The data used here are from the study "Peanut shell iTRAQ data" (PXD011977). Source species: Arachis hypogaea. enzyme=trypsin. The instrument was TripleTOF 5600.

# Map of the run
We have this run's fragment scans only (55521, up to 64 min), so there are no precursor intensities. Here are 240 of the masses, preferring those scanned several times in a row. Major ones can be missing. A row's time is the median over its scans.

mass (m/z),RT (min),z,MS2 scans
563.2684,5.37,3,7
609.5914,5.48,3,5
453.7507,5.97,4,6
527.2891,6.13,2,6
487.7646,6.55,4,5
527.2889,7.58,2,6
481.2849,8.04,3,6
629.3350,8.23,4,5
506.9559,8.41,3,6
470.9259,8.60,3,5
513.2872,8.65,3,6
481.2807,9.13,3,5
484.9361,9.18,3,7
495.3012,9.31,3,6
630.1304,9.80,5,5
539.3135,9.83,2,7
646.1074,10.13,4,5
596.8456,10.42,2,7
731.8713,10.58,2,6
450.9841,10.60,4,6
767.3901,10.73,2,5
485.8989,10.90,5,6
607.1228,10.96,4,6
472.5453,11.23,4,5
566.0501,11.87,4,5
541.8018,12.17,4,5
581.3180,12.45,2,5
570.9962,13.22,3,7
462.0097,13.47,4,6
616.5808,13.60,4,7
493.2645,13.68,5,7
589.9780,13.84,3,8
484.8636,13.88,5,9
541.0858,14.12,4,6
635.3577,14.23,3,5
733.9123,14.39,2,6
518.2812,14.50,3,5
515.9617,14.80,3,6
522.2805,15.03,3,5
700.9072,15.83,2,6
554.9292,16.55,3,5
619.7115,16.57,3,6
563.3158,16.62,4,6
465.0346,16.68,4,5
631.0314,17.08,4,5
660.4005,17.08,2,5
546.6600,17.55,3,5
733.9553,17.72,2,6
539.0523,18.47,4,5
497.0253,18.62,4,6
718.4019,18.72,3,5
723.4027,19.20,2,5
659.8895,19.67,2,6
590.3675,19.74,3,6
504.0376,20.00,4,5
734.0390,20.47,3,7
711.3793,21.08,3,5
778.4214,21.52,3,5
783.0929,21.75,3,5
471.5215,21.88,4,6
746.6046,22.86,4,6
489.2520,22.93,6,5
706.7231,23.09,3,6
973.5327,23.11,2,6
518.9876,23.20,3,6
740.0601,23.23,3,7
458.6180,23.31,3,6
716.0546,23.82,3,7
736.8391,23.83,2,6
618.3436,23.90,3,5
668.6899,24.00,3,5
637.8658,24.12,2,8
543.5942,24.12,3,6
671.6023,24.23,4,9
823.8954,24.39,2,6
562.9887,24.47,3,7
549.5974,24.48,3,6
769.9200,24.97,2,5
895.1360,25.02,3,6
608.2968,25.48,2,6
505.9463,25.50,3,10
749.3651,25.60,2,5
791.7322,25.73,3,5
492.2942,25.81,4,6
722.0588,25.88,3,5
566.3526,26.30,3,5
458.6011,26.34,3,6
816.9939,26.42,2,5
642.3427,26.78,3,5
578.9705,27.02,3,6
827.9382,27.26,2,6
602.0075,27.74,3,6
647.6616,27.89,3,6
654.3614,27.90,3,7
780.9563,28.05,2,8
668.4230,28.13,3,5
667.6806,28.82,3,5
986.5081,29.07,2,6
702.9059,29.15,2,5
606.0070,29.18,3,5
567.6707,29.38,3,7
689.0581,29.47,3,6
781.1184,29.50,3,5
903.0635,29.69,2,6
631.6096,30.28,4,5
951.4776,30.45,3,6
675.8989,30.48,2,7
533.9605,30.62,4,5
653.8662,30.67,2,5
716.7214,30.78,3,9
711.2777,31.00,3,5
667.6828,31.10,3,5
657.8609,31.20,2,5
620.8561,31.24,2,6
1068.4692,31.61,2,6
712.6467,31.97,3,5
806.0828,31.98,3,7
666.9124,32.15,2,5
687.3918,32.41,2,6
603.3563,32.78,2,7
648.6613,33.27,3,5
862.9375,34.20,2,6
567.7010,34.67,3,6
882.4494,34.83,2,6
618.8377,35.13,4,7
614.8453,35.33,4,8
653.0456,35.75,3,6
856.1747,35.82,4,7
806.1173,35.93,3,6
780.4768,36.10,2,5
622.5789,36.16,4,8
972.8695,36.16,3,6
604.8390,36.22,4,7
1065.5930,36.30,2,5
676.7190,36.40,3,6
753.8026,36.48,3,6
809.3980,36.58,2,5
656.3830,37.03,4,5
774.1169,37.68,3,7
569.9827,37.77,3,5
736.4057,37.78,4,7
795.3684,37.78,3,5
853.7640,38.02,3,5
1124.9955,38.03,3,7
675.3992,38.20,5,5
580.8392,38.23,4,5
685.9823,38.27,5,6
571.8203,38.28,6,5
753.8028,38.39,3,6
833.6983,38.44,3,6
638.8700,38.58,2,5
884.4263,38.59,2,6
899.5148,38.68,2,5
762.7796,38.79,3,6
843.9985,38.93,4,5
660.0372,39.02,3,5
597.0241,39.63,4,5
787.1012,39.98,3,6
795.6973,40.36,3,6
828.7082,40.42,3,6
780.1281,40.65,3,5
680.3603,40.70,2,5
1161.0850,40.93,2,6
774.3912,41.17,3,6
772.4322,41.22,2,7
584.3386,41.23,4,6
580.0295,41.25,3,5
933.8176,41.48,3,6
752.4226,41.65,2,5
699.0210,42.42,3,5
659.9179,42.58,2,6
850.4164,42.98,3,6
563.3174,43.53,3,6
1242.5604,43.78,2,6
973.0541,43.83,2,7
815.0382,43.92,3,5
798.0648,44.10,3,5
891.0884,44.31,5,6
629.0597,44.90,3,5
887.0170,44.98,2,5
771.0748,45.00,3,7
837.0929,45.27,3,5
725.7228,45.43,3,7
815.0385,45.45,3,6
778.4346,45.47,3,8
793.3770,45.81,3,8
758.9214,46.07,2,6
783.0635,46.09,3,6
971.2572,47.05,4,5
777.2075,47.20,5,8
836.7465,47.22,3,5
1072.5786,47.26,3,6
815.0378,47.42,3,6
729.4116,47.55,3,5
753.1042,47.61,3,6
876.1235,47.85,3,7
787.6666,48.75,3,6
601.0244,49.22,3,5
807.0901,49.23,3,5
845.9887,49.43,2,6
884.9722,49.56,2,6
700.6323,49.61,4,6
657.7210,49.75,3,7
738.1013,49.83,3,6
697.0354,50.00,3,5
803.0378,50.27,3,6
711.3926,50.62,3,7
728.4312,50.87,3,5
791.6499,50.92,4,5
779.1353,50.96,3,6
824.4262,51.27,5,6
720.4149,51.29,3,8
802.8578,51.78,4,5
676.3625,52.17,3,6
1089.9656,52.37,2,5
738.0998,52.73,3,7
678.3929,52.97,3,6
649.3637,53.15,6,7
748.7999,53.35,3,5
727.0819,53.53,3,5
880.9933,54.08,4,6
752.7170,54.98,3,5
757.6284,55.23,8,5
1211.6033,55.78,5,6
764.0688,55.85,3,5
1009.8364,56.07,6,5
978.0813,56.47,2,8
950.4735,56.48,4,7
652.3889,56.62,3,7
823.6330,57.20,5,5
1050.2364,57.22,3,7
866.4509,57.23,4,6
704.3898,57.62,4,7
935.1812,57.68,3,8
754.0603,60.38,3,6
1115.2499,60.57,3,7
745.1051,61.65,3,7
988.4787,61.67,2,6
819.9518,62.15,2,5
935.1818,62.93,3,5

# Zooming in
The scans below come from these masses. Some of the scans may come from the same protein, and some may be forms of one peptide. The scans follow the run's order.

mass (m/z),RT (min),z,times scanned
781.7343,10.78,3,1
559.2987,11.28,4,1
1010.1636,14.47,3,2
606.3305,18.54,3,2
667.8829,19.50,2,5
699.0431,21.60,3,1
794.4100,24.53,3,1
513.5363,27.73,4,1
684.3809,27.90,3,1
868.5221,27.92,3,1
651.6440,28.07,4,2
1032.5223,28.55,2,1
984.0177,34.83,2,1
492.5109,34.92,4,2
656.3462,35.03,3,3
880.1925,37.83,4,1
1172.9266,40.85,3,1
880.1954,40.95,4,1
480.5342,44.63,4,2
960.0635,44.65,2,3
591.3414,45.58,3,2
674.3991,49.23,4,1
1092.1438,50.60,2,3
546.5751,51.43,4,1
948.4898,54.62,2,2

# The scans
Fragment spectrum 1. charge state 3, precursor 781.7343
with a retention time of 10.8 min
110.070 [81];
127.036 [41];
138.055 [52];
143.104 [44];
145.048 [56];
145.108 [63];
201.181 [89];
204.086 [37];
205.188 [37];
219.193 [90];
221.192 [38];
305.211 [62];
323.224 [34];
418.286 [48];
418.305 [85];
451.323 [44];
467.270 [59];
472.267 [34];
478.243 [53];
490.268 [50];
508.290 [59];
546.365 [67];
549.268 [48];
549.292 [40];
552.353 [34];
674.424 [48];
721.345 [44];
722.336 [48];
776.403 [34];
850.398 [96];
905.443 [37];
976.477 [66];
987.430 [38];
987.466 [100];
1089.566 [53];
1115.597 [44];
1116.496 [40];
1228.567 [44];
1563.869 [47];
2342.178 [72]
Interpreted peaks: 110.070 (imm H), 305.211 (cleaved tag), 418.305 (b1), 478.243 (y4), 546.365 (b2), 674.424 (b3), 987.430 (y9), 1115.597 (b7), 1228.567 (y11)
Putative IDs: {"[+304.2054]-IQQGQQQIQHEGGEAMTR": 0.90}

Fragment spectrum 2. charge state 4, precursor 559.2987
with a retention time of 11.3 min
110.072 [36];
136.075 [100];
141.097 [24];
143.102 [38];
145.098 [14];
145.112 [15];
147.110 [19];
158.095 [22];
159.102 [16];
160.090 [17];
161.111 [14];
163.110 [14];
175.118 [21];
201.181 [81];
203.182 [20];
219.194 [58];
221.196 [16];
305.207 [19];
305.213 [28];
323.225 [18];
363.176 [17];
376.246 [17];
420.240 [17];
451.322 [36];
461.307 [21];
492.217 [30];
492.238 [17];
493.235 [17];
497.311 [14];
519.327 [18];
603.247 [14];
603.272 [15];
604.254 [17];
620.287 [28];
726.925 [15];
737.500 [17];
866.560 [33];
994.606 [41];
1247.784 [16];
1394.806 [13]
Interpreted peaks: 136.075 (imm Y), 158.095 (y1-NH3), 175.118 (y1), 305.213 (cleaved tag), 363.176 (y3), 492.217 (y4), 603.247 (y5-NH3), 620.287 (y5), 737.500 (b1), 866.560 (b2), 994.606 (b3), 1394.806 (b7)
Putative IDs: {"[+304.2054]-K[+304.2054]EQLGTEGYQEMGR": 0.99}

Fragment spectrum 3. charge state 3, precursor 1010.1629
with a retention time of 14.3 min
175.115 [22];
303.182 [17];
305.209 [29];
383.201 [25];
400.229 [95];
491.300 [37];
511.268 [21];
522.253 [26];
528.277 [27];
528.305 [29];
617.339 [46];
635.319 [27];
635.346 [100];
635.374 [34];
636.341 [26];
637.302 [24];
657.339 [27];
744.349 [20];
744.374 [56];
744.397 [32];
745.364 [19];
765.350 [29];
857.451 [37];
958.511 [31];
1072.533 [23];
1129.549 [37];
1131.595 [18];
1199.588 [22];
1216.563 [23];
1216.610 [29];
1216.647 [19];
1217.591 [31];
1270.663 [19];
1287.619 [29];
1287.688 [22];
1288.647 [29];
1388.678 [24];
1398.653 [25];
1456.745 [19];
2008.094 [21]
Interpreted peaks: 303.182 (y2), 383.201 (y3-NH3), 400.229 (y3), 491.300 (b1), 511.268 (y4-NH3), 617.339 (b3-H2O), 635.319 (y12-H2O 2+), 635.346 (b3), 657.339 (y5), 744.374 (y6), 857.451 (y7), 958.511 (y8), 1072.533 (y9), 1129.549 (y10), 1199.588 (y11-NH3), 1216.610 (y11), 1287.619 (y12), 1388.678 (y13)
Putative IDs: {"[+304.2054]-WGSPPPTENGAGPSTASGNTISEQPQR picked at isotope +1": 0.60, "[+304.2054]-WGSPPPTEN[+0.9840]GAGPSTASGNTISEQPQR": 0.35}

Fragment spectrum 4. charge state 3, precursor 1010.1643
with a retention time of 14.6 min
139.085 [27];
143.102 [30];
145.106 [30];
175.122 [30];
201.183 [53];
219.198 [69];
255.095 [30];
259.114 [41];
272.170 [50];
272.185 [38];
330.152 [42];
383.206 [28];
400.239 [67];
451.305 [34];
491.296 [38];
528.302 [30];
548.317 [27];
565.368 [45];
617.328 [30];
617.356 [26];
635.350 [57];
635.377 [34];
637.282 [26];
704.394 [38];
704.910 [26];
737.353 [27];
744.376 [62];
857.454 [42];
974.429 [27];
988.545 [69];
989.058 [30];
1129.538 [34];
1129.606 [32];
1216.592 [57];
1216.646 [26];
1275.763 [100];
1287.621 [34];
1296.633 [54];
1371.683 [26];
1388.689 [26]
Interpreted peaks: 175.122 (y1), 383.206 (y3-NH3), 400.239 (y3), 491.296 (b1), 528.302 (y4), 548.317 (b2), 617.328 (b3-H2O), 635.350 (b3), 744.376 (y6), 857.454 (y7), 1216.592 (y11), 1287.621 (y12), 1371.683 (y13-NH3), 1388.689 (y13)
Putative IDs: {"[+304.2054]-WGSPPPTENGAGPSTASGNTISEQPQR picked at isotope +1": 0.50, "[+304.2054]-WGSPPPTEN[+0.9840]GAGPSTASGNTISEQPQR": 0.40}

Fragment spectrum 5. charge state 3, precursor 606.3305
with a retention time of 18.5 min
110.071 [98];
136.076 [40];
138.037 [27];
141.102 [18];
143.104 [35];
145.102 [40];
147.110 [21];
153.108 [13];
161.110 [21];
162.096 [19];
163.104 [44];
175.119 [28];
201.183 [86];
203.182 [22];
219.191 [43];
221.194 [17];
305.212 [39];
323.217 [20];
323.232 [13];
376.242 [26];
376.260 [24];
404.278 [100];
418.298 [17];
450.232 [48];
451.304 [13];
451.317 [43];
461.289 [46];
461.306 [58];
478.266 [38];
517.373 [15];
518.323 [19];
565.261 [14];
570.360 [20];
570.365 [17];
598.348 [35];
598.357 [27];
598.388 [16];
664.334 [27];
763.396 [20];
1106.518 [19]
Interpreted peaks: 110.071 (imm H), 175.119 (y1), 305.212 (cleaved tag), 404.278 (b1), 450.232 (y4), 461.306 (b2), 478.266 (b6 2+), 565.261 (y5), 570.365 (a3), 598.357 (b3), 664.334 (y6), 763.396 (y7), 1106.518 (y10)
Putative IDs: {"[+304.2054]-VGHIEDVVVDSSTR": 0.99}

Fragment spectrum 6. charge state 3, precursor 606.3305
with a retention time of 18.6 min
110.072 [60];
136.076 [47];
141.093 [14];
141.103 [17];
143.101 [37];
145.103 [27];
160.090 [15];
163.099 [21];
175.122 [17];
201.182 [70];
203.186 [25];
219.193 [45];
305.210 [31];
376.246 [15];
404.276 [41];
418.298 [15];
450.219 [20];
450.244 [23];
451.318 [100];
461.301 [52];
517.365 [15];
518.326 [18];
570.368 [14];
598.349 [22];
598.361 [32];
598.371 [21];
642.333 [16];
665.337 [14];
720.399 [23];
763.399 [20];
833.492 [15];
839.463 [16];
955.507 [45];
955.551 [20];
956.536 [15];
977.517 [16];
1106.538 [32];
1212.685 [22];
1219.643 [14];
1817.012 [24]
Same precursor as scan 5 and at about the same time. Recurring here: scan 5's b1, b2, b3, y1, y7 and y10.
Interpreted peaks: 110.072 (imm H), 175.122 (y1), 305.210 (cleaved tag), 404.276 (b1), 461.301 (b2), 570.368 (a3), 598.361 (b3), 763.399 (y7), 955.507 (b6), 1106.538 (y10)
Putative IDs: {"[+304.2054]-VGHIEDVVVDSSTR": 0.99}

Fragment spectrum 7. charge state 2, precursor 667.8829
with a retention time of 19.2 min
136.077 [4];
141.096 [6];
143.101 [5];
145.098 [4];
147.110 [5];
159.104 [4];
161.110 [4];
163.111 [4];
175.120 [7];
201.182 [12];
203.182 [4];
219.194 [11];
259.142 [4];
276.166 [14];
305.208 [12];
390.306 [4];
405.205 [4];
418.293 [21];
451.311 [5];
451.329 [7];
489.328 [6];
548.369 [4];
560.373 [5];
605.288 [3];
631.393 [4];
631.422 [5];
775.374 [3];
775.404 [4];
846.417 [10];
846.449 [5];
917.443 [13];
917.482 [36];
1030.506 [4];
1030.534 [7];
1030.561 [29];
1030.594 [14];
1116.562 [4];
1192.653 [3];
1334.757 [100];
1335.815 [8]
Interpreted peaks: 175.120 (y1), 259.142 (y2-NH3), 276.166 (y2), 390.306 (a1), 405.205 (y3), 418.293 (b1), 489.328 (b2), 560.373 (b3), 605.288 (y5), 775.404 (y7), 846.417 (y8), 917.482 (y9), 1334.757 (precursor)
Putative IDs: {"[+304.2054]-IAAAVAEETR": 0.99}

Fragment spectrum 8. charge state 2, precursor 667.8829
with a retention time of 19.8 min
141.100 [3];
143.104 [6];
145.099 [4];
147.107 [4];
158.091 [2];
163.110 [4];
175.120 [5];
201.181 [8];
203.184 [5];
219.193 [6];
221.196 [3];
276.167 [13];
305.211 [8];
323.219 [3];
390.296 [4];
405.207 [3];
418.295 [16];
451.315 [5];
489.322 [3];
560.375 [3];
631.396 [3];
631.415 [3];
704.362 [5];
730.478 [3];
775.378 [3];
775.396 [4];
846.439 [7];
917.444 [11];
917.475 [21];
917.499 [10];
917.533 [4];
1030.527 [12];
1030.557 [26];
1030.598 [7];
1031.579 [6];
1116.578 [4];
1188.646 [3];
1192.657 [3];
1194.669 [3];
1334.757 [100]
Same precursor as scan 7. The peaks in common include scan 7's b1, b3, y1, y2, y3, y7 and y9.
Interpreted peaks: 158.091 (y1-NH3), 175.120 (y1), 276.167 (y2), 305.211 (cleaved tag), 390.296 (a1), 405.207 (y3), 418.295 (b1), 560.375 (b3), 631.415 (b4), 704.362 (y6), 730.478 (b5), 775.396 (y7), 846.439 (y8), 917.475 (y9), 1334.757 (precursor)
Putative IDs: {"[+304.2054]-IAAAVAEETR": 0.99}

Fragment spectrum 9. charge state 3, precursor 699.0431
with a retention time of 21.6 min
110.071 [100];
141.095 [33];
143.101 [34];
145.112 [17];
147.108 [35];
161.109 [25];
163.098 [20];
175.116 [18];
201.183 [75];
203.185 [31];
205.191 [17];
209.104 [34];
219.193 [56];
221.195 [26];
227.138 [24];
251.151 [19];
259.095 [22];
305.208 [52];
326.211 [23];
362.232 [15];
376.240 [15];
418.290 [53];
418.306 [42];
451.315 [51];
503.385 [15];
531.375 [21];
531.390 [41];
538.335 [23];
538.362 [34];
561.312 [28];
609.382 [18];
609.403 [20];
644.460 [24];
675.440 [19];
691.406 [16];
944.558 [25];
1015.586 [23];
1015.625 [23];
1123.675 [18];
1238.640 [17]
Interpreted peaks: 451.315 (y1), 609.382 (y3), 675.440 (b3), 1238.640 (b8)
Putative IDs: {"K[+304.2054]LEDDFDAFTASK[+304.2054]": 0.30}

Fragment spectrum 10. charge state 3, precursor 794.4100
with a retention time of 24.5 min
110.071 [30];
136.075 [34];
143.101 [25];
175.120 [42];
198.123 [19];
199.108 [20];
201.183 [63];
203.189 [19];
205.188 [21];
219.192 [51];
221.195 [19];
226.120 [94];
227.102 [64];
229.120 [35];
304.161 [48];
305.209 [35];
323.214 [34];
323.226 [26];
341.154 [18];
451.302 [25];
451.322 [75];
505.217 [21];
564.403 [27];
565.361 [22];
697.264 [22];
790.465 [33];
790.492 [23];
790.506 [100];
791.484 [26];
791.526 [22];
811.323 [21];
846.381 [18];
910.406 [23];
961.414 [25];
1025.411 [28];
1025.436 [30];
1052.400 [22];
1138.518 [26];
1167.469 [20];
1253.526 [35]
Interpreted peaks: 110.071 (imm H), 451.322 (y1), 505.217 (b4-CH4SO), 564.403 (y2), 697.264 (b5), 790.492 (y4), 811.323 (b6), 846.381 (b7-CH4SO), 961.414 (b8-CH4SO), 1025.411 (b8), 1253.526 (b10)
Putative IDs: {"[+42.0106]-M[+15.9949]QHNQNVDIDPQLPEIK[+304.2054]": 0.85}

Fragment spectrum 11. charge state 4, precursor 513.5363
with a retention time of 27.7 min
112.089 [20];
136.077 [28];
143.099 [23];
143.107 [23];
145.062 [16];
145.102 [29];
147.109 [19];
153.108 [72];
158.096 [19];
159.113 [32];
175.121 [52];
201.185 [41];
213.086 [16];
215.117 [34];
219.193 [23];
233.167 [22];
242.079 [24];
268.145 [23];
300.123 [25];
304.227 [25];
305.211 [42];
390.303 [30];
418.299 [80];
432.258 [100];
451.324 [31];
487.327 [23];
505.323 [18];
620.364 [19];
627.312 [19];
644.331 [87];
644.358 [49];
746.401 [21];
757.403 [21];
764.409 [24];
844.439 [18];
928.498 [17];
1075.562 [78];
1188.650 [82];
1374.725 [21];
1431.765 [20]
Interpreted peaks: 112.089 (imm R-NH3), 145.062 (int. GS), 175.121 (y1), 213.086 (int. PD), 215.117 (y2-NH3), 305.211 (cleaved tag), 390.303 (a1), 418.299 (b1), 432.258 (y4), 487.327 (b2-H2O), 505.323 (b2), 620.364 (b3), 627.312 (y6-NH3), 644.331 (y6), 644.358 (y11 2+), 746.401 (b5-H2O), 764.409 (b5), 928.498 (y8), 1075.562 (y9), 1188.650 (y10), 1374.725 (y12), 1431.765 (y13)
Putative IDs: {"[+304.2054]-LSN[+0.9840]GSVLFQRPDSLGR": 0.98}

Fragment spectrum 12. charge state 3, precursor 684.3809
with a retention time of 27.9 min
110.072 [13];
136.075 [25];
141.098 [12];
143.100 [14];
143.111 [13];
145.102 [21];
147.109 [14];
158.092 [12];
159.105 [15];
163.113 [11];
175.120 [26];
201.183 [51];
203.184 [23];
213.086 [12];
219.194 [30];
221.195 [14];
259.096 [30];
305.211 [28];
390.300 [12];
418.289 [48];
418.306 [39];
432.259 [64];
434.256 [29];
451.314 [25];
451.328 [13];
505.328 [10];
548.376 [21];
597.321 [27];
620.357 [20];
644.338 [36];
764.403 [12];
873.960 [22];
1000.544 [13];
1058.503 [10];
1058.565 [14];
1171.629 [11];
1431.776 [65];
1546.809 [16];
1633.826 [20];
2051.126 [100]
Same neutral mass as scan 11, at another charge and at about the same time. The peaks in common include that scan's b1, b2, b3, b5, y1, y4, y6 and y13.
Interpreted peaks: 158.092 (y1-NH3), 175.120 (y1), 305.211 (cleaved tag), 390.300 (a1), 418.289 (b1), 432.259 (y4), 505.328 (b2), 620.357 (b3), 644.338 (y6), 764.403 (b5), 1171.629 (y10-NH3), 1431.776 (y13), 1546.809 (y14), 1633.826 (y15), 2051.126 (precursor)
Putative IDs: {"[+304.2054]-LSN[+0.9840]GSVLFQRPDSLGR": 0.90}

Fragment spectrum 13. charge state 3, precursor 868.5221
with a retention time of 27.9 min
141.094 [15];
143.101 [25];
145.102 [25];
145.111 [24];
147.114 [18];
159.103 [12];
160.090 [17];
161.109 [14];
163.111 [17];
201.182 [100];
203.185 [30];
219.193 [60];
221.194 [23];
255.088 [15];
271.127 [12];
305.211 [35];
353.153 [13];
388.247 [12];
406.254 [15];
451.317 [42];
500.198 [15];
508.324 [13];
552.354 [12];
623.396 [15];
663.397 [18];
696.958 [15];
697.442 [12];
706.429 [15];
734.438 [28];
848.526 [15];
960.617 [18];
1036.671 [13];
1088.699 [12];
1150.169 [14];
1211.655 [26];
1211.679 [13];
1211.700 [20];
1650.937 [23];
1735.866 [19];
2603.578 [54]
Interpreted peaks: 305.211 (cleaved tag), 406.254 (b1), 451.317 (y1), 663.397 (b4), 696.958 (b8 2+), 734.438 (b5), 960.617 (b7), 1211.655 (y8)
Putative IDs: {"[+304.2054]-TTVGALLK[+304.2054]PLNSEYGK[+304.2054]": 0.90}

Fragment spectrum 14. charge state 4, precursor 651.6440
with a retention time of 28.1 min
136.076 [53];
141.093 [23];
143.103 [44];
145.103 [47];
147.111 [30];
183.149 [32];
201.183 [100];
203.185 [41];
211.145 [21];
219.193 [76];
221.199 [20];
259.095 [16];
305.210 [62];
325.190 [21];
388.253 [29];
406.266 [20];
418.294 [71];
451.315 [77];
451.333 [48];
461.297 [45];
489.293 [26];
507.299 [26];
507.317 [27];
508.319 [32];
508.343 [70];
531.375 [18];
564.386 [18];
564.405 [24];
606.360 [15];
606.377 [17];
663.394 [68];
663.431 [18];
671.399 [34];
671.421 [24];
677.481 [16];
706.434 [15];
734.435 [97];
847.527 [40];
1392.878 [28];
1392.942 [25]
The same neutral mass as scan 13, at another charge and at about the same time. The peaks in common include that scan's b4, b5 and y1.
Interpreted peaks: 136.076 (imm Y), 305.210 (cleaved tag), 406.266 (b1), 451.315 (y1), 489.293 (b2-H2O), 507.299 (b2), 508.343 (y2), 606.377 (b3), 663.394 (b4), 671.399 (y3), 706.434 (a5), 734.435 (b5), 847.527 (b6), 1392.878 (b8)
Putative IDs: {"[+304.2054]-TTVGALLK[+304.2054]PLNSEYGK[+304.2054]": 0.99}

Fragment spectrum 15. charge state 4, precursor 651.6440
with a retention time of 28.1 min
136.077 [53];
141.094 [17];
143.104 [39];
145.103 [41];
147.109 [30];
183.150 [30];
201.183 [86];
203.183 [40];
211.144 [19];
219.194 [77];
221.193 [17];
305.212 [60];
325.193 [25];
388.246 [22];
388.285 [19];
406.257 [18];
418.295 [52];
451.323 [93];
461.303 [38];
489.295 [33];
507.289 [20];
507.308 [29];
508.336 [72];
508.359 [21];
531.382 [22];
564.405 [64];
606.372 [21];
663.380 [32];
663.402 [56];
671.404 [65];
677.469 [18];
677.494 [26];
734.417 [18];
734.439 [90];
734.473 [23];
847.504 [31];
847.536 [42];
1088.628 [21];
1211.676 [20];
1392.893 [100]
The same precursor as scan 14 and at about the same time. Shared peaks include that scan's b2, b3, b4, b5, b8, y1, y2 and y3.
Interpreted peaks: 136.077 (imm Y), 183.150 (int. PL-CO), 211.144 (int. PL), 305.212 (cleaved tag), 406.257 (b1), 451.323 (y1), 489.295 (b2-H2O), 507.308 (b2), 508.336 (y2), 606.372 (b3), 663.402 (b4), 671.404 (y3), 734.439 (b5), 847.504 (b6), 1211.676 (y8), 1392.893 (b8)
Putative IDs: {"[+304.2054]-TTVGALLK[+304.2054]PLNSEYGK[+304.2054]": 0.99}

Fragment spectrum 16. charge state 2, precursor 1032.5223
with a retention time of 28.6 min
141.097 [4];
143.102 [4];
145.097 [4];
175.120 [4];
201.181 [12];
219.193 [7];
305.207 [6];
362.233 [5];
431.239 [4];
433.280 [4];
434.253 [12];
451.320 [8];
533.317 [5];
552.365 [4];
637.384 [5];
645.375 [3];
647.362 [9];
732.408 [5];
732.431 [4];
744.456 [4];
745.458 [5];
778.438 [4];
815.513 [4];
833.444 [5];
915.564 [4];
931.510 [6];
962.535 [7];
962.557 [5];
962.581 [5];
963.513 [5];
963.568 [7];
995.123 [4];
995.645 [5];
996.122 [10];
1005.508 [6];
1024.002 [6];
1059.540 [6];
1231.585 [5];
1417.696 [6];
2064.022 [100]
Interpreted peaks: 175.120 (y1), 431.239 (y3), 434.253 (b1), 533.317 (b2), 647.362 (b3), 833.444 (b4), 1005.508 (b6), 1024.002 (precursor-NH3 2+), 1059.540 (y9), 1231.585 (y11), 1417.696 (y12), 2064.022 (precursor)
Putative IDs: {"[+304.2054]-EVNWGDELSLGEQQR": 0.99}

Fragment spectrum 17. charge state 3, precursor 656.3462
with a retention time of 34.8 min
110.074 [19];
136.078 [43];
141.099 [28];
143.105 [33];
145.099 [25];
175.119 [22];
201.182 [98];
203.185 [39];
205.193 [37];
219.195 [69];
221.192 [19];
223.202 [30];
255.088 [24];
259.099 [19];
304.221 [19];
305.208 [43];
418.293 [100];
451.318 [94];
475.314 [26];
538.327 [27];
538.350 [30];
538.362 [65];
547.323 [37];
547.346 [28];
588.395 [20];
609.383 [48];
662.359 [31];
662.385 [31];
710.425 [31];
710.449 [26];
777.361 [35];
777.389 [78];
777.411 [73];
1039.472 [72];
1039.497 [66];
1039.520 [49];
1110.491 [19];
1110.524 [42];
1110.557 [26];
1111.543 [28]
Interpreted peaks: 418.293 (b1), 451.318 (y1), 538.350 (y2), 547.346 (b2), 609.383 (y3), 662.359 (b3), 710.425 (y4), 777.389 (b4), 1039.497 (b6), 1110.524 (b7)
Putative IDs: {"[+304.2054]-LEDDFDAFTASK[+304.2054]": 0.99}

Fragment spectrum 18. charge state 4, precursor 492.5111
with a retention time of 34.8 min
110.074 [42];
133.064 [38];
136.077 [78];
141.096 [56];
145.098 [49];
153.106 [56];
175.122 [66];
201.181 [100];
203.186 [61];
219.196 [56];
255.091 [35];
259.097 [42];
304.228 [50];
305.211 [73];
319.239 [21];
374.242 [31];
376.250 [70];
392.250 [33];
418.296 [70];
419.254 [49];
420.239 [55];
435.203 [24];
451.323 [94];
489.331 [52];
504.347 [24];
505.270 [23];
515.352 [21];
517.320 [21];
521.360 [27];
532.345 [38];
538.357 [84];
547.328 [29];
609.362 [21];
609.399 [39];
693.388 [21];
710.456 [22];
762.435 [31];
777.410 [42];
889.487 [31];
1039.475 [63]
Same neutral mass as scan 17, in a different charge state and at about the same time. The peaks in common include that scan's b1, b6, y1 and y2.
Interpreted peaks: 418.296 (b1), 451.323 (y1), 538.357 (y2), 609.399 (y3), 710.456 (y4), 777.410 (b4), 1039.475 (b6)
Putative IDs: {"[+304.2054]-LEDDFDAFTASK[+304.2054]": 0.90}

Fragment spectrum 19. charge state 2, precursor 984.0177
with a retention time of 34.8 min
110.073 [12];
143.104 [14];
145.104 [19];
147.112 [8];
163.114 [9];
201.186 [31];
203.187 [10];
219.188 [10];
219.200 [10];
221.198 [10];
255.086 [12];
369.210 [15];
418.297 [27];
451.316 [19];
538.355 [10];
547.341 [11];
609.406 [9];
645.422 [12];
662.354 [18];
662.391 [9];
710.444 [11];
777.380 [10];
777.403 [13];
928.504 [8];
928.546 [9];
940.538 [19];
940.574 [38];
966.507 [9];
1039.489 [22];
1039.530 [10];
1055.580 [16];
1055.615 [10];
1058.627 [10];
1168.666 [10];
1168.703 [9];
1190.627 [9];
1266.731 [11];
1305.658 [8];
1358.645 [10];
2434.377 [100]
The same neutral mass as scan 17, at another charge and at about the same time. Shared peaks include scan 17's b1, b2, b3, b4, b6, y1 and y2.
Interpreted peaks: 418.297 (b1), 451.316 (y1), 538.355 (y2), 547.341 (b2), 662.354 (b3), 710.444 (y4), 777.403 (b4), 928.546 (y6), 1039.489 (b6), 1190.627 (y8), 1305.658 (y9), 1358.645 (b9)
Putative IDs: {"[+304.2054]-LEDDFDAFTASK[+304.2054]": 0.99}

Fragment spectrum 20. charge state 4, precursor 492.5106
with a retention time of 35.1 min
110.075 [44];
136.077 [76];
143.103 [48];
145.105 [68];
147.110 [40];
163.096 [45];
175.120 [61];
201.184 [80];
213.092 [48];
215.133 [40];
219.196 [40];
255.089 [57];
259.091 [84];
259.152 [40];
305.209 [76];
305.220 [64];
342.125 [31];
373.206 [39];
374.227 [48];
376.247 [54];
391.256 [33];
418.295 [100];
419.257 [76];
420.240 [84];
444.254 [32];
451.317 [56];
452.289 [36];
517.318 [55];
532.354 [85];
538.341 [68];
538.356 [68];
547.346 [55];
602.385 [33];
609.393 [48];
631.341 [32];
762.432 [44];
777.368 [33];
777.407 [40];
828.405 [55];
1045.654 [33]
Same precursor as scan 18 and at about the same time. The peaks in common include that scan's b1, b4, y1, y2 and y3.
Interpreted peaks: 418.295 (b1), 451.317 (y1), 538.356 (y2), 547.346 (b2), 609.393 (y3), 777.407 (b4)
Putative IDs: {"[+304.2054]-LEDDFDAFTASK[+304.2054]": 0.99}

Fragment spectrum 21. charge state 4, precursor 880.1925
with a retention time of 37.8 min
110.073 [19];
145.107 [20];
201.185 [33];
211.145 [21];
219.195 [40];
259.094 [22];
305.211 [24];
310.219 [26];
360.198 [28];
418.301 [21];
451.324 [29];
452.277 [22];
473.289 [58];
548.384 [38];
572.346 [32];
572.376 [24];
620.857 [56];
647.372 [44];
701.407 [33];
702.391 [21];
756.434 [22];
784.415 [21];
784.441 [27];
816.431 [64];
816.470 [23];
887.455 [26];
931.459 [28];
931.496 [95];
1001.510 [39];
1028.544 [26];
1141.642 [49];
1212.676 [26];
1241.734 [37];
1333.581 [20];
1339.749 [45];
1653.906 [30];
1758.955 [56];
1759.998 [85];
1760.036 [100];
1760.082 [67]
Interpreted peaks: 110.073 (imm H), 211.145 (int. PL), 360.198 (y3), 418.301 (b1), 473.289 (y4), 572.346 (y5), 620.857 (b8 2+), 647.372 (b3), 701.407 (y6), 756.434 (a4), 784.415 (b4), 816.431 (y7), 887.455 (y8), 931.496 (b5), 1001.510 (y9), 1028.544 (b6), 1141.642 (b7), 1339.749 (b9), 1653.906 (b11)
Putative IDs: {"[+304.2054]-LNDHFPLVVWQTGSGTQSNMNAN[+0.9840]EVIANR": 0.95}

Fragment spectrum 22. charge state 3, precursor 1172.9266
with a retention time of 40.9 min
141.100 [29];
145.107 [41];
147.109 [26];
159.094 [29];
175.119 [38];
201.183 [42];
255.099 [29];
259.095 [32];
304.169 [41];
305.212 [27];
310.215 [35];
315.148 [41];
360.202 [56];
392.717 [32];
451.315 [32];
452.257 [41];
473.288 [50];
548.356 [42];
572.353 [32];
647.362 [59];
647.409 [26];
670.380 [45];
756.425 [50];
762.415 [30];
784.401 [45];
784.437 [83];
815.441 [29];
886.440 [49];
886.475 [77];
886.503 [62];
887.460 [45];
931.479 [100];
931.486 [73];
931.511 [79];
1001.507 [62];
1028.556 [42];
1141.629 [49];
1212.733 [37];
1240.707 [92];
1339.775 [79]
Compared with scan 21, this peptide measures about 0.98 Da lighter. Recurring here: scan 21's b3, b5, b6, b7, b9, y3, y4 and y5. Shifted by that mass: scan 21's y7 to 815.441, y8 to 886.475.
Interpreted peaks: 159.094 (imm W), 175.119 (y1), 305.212 (cleaved tag), 310.215 (int. PLV), 315.148 (int. WQ), 360.202 (y3), 392.717 (b4 2+), 473.288 (y4), 572.353 (y5), 647.362 (b3), 670.380 (b9 2+), 784.437 (b4), 815.441 (y7), 886.475 (y8), 931.486 (b5), 1028.556 (b6), 1141.629 (b7), 1240.707 (b8), 1339.775 (b9)
Putative IDs: {"[+304.2054]-LNDHFPLVVWQTGSGTQSNMNANEVIANR": 0.90}

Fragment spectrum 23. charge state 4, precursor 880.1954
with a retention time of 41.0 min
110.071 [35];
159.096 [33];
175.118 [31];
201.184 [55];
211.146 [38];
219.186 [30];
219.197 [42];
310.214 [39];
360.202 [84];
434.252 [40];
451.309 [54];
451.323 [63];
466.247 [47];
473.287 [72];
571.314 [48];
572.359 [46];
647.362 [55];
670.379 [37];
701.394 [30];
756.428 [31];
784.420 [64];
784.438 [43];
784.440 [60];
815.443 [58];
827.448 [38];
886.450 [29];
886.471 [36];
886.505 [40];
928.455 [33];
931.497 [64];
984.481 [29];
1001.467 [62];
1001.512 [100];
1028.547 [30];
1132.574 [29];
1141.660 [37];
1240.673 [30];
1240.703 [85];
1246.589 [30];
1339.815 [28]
Same precursor as scan 21, but 3 min later. A modification may sit on another residue here, which would move the fragments between the two sites. The peaks in common include scan 21's b4, b5, b6, y3, y4, y5, y6 and y9.
Interpreted peaks: 110.071 (imm H), 175.118 (y1), 211.146 (int. PL), 310.214 (int. PLV), 360.202 (y3), 466.247 (b5 2+), 473.287 (y4), 571.314 (b7 2+), 572.359 (y5), 647.362 (b3), 670.379 (b9 2+), 701.394 (y6), 756.428 (a4), 784.420 (b4), 815.443 (y7), 827.448 (b11 2+), 886.471 (y8), 931.497 (b5), 984.481 (y9-NH3), 1001.512 (y9), 1028.547 (b6), 1240.703 (b8), 1246.589 (y11)
Putative IDs: {"[+304.2054]-LNDHFPLVVWQTGSGTQSNMN[+0.9840]ANEVIANR": 0.90}

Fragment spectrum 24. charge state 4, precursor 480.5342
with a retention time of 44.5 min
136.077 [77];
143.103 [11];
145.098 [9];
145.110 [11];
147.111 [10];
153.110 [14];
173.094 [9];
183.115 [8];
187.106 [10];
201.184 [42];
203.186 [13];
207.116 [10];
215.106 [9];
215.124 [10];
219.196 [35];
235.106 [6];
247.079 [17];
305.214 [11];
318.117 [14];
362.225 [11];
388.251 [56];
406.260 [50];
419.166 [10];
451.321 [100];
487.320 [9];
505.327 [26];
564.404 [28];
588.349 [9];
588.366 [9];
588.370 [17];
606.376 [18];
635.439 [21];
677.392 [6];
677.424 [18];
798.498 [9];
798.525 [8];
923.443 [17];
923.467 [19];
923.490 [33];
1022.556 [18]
Interpreted peaks: 136.077 (imm Y), 145.098 (int. TA-CO), 173.094 (int. TA), 235.106 (int. YA), 305.214 (cleaved tag), 406.260 (b1), 451.321 (y1), 487.320 (b2-H2O), 505.327 (b2), 564.404 (y2), 588.366 (b3-H2O), 606.376 (b3), 635.439 (y3), 677.424 (b4), 798.498 (y4), 923.490 (b6), 1022.556 (b7)
Putative IDs: {"[+304.2054]-TVTAMDVVYALK[+304.2054]": 0.99}

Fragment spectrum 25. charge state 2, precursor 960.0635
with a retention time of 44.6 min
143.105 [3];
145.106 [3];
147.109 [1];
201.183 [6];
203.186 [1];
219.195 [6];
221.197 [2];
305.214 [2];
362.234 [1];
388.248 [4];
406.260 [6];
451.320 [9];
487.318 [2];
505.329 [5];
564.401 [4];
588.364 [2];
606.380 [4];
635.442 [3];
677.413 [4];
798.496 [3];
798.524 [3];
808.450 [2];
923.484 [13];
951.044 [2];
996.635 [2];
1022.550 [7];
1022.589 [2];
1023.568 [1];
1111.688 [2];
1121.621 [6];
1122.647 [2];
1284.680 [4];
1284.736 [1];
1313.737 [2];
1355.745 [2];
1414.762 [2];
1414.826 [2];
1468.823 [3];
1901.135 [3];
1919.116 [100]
The same neutral mass as scan 24, in a different charge state and at about the same time. The peaks in common include that scan's b3, b4, b6, b7, y1, y2, y3 and y4.
Interpreted peaks: 305.214 (cleaved tag), 406.260 (b1), 451.320 (y1), 487.318 (b2-H2O), 505.329 (b2), 564.401 (y2), 588.364 (b3-H2O), 606.380 (b3), 635.442 (y3), 677.413 (b4), 798.496 (y4), 808.450 (b5), 923.484 (b6), 951.044 (precursor-H2O 2+), 996.635 (y6), 1022.550 (b7), 1111.688 (y7), 1121.621 (b8), 1284.680 (b9), 1313.737 (y9), 1468.823 (b11), 1919.116 (precursor)
Putative IDs: {"[+304.2054]-TVTAMDVVYALK[+304.2054]": 0.99}

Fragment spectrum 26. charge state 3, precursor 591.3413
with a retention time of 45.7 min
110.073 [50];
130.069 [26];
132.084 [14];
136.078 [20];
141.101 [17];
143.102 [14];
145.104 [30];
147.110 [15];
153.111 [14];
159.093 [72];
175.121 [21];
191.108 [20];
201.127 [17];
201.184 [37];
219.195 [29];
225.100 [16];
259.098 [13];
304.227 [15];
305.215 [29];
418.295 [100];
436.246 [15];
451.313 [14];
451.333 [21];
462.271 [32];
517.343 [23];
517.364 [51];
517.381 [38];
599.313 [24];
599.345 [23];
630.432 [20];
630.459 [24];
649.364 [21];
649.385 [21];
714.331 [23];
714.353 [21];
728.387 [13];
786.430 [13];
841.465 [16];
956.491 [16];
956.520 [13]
Interpreted peaks: 110.073 (imm H), 159.093 (imm W), 175.121 (y1), 305.215 (cleaved tag), 418.295 (b1), 462.271 (y4), 517.364 (b2), 630.459 (b3), 728.387 (y6), 841.465 (y7), 956.491 (y8)
Putative IDs: {"[+304.2054]-LVIWDIEHSLSR": 0.99}

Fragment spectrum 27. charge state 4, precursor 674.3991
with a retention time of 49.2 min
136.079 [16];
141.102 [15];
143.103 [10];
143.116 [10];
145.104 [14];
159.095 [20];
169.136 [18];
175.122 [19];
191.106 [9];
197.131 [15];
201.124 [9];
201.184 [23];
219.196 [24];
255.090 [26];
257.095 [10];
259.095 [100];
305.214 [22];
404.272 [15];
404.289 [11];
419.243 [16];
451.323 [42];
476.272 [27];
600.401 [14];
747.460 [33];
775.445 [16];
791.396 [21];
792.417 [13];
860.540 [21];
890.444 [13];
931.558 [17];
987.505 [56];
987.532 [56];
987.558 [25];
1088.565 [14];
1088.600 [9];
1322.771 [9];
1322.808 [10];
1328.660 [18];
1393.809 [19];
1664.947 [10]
Interpreted peaks: 175.122 (y1), 305.214 (cleaved tag), 419.243 (y3), 600.401 (b3-H2O), 747.460 (b4), 775.445 (y12 2+), 860.540 (b5), 1322.771 (y9), 1393.809 (y10), 1664.947 (y13)
Putative IDs: {"[+304.2054]-VLTELAVDGVASGVDIK[+304.2054]PFR": 0.90}

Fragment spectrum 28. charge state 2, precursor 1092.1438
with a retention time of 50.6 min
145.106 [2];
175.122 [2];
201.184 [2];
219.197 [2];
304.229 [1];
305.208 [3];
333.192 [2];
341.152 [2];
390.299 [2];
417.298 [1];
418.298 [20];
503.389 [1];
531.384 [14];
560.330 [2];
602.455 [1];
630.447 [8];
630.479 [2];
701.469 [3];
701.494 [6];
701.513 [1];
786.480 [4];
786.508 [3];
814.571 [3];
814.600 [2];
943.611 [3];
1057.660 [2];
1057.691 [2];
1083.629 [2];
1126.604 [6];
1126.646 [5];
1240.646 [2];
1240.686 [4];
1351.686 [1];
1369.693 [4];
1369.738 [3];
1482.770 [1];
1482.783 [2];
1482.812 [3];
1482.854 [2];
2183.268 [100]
Interpreted peaks: 175.122 (y1), 333.192 (y3), 390.299 (a1), 418.298 (b1), 503.389 (a2), 531.384 (b2), 602.455 (a3), 630.447 (b3), 701.494 (b4), 786.480 (y7), 814.571 (b5), 943.611 (b6), 1057.660 (b7), 1083.629 (precursor-NH3 2+), 1126.604 (y10), 1240.646 (y11), 1351.686 (y12-H2O), 1369.693 (y12), 1482.783 (y13), 2183.268 (precursor)
Putative IDs: {"[+304.2054]-IIVAIENPQDIIVQSAR": 0.99}

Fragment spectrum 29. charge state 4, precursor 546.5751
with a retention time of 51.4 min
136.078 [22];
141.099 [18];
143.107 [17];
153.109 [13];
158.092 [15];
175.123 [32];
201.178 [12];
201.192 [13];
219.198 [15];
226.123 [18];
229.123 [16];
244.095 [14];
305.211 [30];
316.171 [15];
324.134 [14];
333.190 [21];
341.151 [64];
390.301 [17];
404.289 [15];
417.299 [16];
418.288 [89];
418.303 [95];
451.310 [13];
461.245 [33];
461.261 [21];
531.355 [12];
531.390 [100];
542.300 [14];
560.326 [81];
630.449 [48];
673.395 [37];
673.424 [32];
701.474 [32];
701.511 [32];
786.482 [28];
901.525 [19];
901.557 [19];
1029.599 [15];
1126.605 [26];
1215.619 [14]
The same neutral mass as scan 28, at another charge. Recurring here: scan 28's b1, b2, b3, y3, y7 and y10.
Interpreted peaks: 158.092 (y1-NH3), 244.095 (int. EN), 305.211 (cleaved tag), 333.190 (y3), 390.301 (a1), 418.303 (b1), 461.245 (y4), 531.390 (b2), 542.300 (y5-H2O), 560.326 (y5), 630.449 (b3), 673.395 (y6), 701.474 (b4), 786.482 (y7), 901.525 (y8), 1126.605 (y10)
Putative IDs: {"[+304.2054]-IIVAIENPQDIIVQSAR": 0.99}

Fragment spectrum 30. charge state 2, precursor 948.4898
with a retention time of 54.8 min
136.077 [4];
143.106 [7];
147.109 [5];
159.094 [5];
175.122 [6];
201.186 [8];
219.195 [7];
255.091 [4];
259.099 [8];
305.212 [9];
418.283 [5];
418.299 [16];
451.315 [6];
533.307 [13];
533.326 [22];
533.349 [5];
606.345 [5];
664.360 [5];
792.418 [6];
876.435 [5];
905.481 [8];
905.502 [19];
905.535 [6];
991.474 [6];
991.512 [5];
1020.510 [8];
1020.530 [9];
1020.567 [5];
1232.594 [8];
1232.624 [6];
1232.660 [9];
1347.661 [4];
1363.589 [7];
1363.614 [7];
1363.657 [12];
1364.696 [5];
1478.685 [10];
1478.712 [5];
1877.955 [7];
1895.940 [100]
Interpreted peaks: 159.094 (imm W), 175.122 (y1), 305.212 (cleaved tag), 418.299 (b1), 533.326 (b2), 606.345 (y5), 664.360 (b3), 876.435 (b5), 905.502 (y7), 991.474 (b6), 1020.530 (y8), 1232.594 (y10), 1347.661 (b9), 1363.657 (y11), 1478.685 (y12)
Putative IDs: {"[+304.2054]-IDMPDDWIGIFNR": 0.99}

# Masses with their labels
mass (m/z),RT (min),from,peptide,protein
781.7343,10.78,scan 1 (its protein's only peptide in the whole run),[+304.2054]-IQQGQQQIQHEGGEAMTR,Seed biotin-containing protein SBP65 (A0A445BXM6) (rests on one peptide)
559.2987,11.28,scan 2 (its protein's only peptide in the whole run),[+304.2054]-K[+304.2054]EQLGTEGYQEMGR,LEA1-2 (rests on one peptide)
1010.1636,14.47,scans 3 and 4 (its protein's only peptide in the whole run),[+304.2054]-WGSPPPTENGAGPSTASGNTISEQPQR picked at isotope +1 (uncertain),CTLH domain-containing protein (A0A445EMG6) (rests on one peptide)
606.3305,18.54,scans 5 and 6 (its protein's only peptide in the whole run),[+304.2054]-VGHIEDVVVDSSTR,Glucosamine 6-phosphate N-acetyltransferase (A0A445CQI9) (rests on one peptide)
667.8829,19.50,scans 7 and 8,[+304.2054]-IAAAVAEETR,fumarate hydratase (A0A445ARD2)
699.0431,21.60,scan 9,K[+304.2054]LEDDFDAFTASK[+304.2054] (only a guess),"UspA domain-containing protein (A0A444Y4T5), if the peptide is right"
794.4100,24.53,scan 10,[+42.0106]-M[+15.9949]QHNQNVDIDPQLPEIK[+304.2054],UspA domain-containing protein (A0A444Y4T5)
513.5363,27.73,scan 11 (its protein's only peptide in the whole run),[+304.2054]-LSN[+0.9840]GSVLFQRPDSLGR,Tryptophan synthase (A0A445ALZ9) (rests on one peptide)
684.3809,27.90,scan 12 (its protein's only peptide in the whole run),[+304.2054]-LSN[+0.9840]GSVLFQRPDSLGR,Tryptophan synthase (A0A445ALZ9) (rests on one peptide)
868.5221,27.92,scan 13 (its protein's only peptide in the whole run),[+304.2054]-TTVGALLK[+304.2054]PLNSEYGK[+304.2054],Cytochrome b6 (A0A445EDG2) (rests on one peptide)
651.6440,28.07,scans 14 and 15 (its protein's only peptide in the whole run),[+304.2054]-TTVGALLK[+304.2054]PLNSEYGK[+304.2054],Cytochrome b6 (A0A445EDG2) (rests on one peptide)
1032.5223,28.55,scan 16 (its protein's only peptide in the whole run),[+304.2054]-EVNWGDELSLGEQQR,ABC transporter D family member (A0A445DMU5) (rests on one peptide)
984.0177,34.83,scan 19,[+304.2054]-LEDDFDAFTASK[+304.2054],UspA domain-containing protein (A0A444Y4T5)
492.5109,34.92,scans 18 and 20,[+304.2054]-LEDDFDAFTASK[+304.2054],UspA domain-containing protein (A0A444Y4T5)
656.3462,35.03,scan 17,[+304.2054]-LEDDFDAFTASK[+304.2054],UspA domain-containing protein (A0A444Y4T5)
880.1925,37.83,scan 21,[+304.2054]-LNDHFPLVVWQTGSGTQSNMNAN[+0.9840]EVIANR,fumarate hydratase (A0A445ARD2)
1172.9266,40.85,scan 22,[+304.2054]-LNDHFPLVVWQTGSGTQSNMNANEVIANR,fumarate hydratase (A0A445ARD2)
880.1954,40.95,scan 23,[+304.2054]-LNDHFPLVVWQTGSGTQSNMN[+0.9840]ANEVIANR,fumarate hydratase (A0A445ARD2)
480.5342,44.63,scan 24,[+304.2054]-TVTAMDVVYALK[+304.2054],Histone H4 (A0A445AFU6)
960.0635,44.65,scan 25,[+304.2054]-TVTAMDVVYALK[+304.2054],Histone H4 (A0A445AFU6)
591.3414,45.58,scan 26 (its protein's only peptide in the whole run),[+304.2054]-LVIWDIEHSLSR,Uncharacterized protein (A0A445DTA5) (rests on one peptide)
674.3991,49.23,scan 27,[+304.2054]-VLTELAVDGVASGVDIK[+304.2054]PFR,FAD dependent oxidoreductase domain-containing protein (A0A445C069)
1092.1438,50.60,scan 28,[+304.2054]-IIVAIENPQDIIVQSAR,Small ribosomal subunit protein uS2 (A0A445EGE9)
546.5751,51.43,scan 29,[+304.2054]-IIVAIENPQDIIVQSAR,Small ribosomal subunit protein uS2 (A0A445EGE9)
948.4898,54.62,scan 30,[+304.2054]-IDMPDDWIGIFNR,FAD dependent oxidoreductase domain-containing protein (A0A445C069)

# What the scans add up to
- Scans 7, 8, 21, 22 and 23: 2 peptides of fumarate hydratase (Ahy_B01g053249, A0A445ARD2). These scans cover residues 119-147 and 279-288 of its 497 residues.
- Scans 10, 17, 18, 19 and 20: 2 peptides of UspA domain-containing protein (Ahy_B08g092864, A0A444Y4T5). These scans cover residues 1-17 and 116-127 of its 249 residues. Scan 9 may belong here too.
- Scans 27 and 30: 2 peptides of FAD dependent oxidoreductase domain-containing protein (Ahy_A08g040730, A0A445C069). These scans cover residues 135-147 and 370-389 of its 399 residues.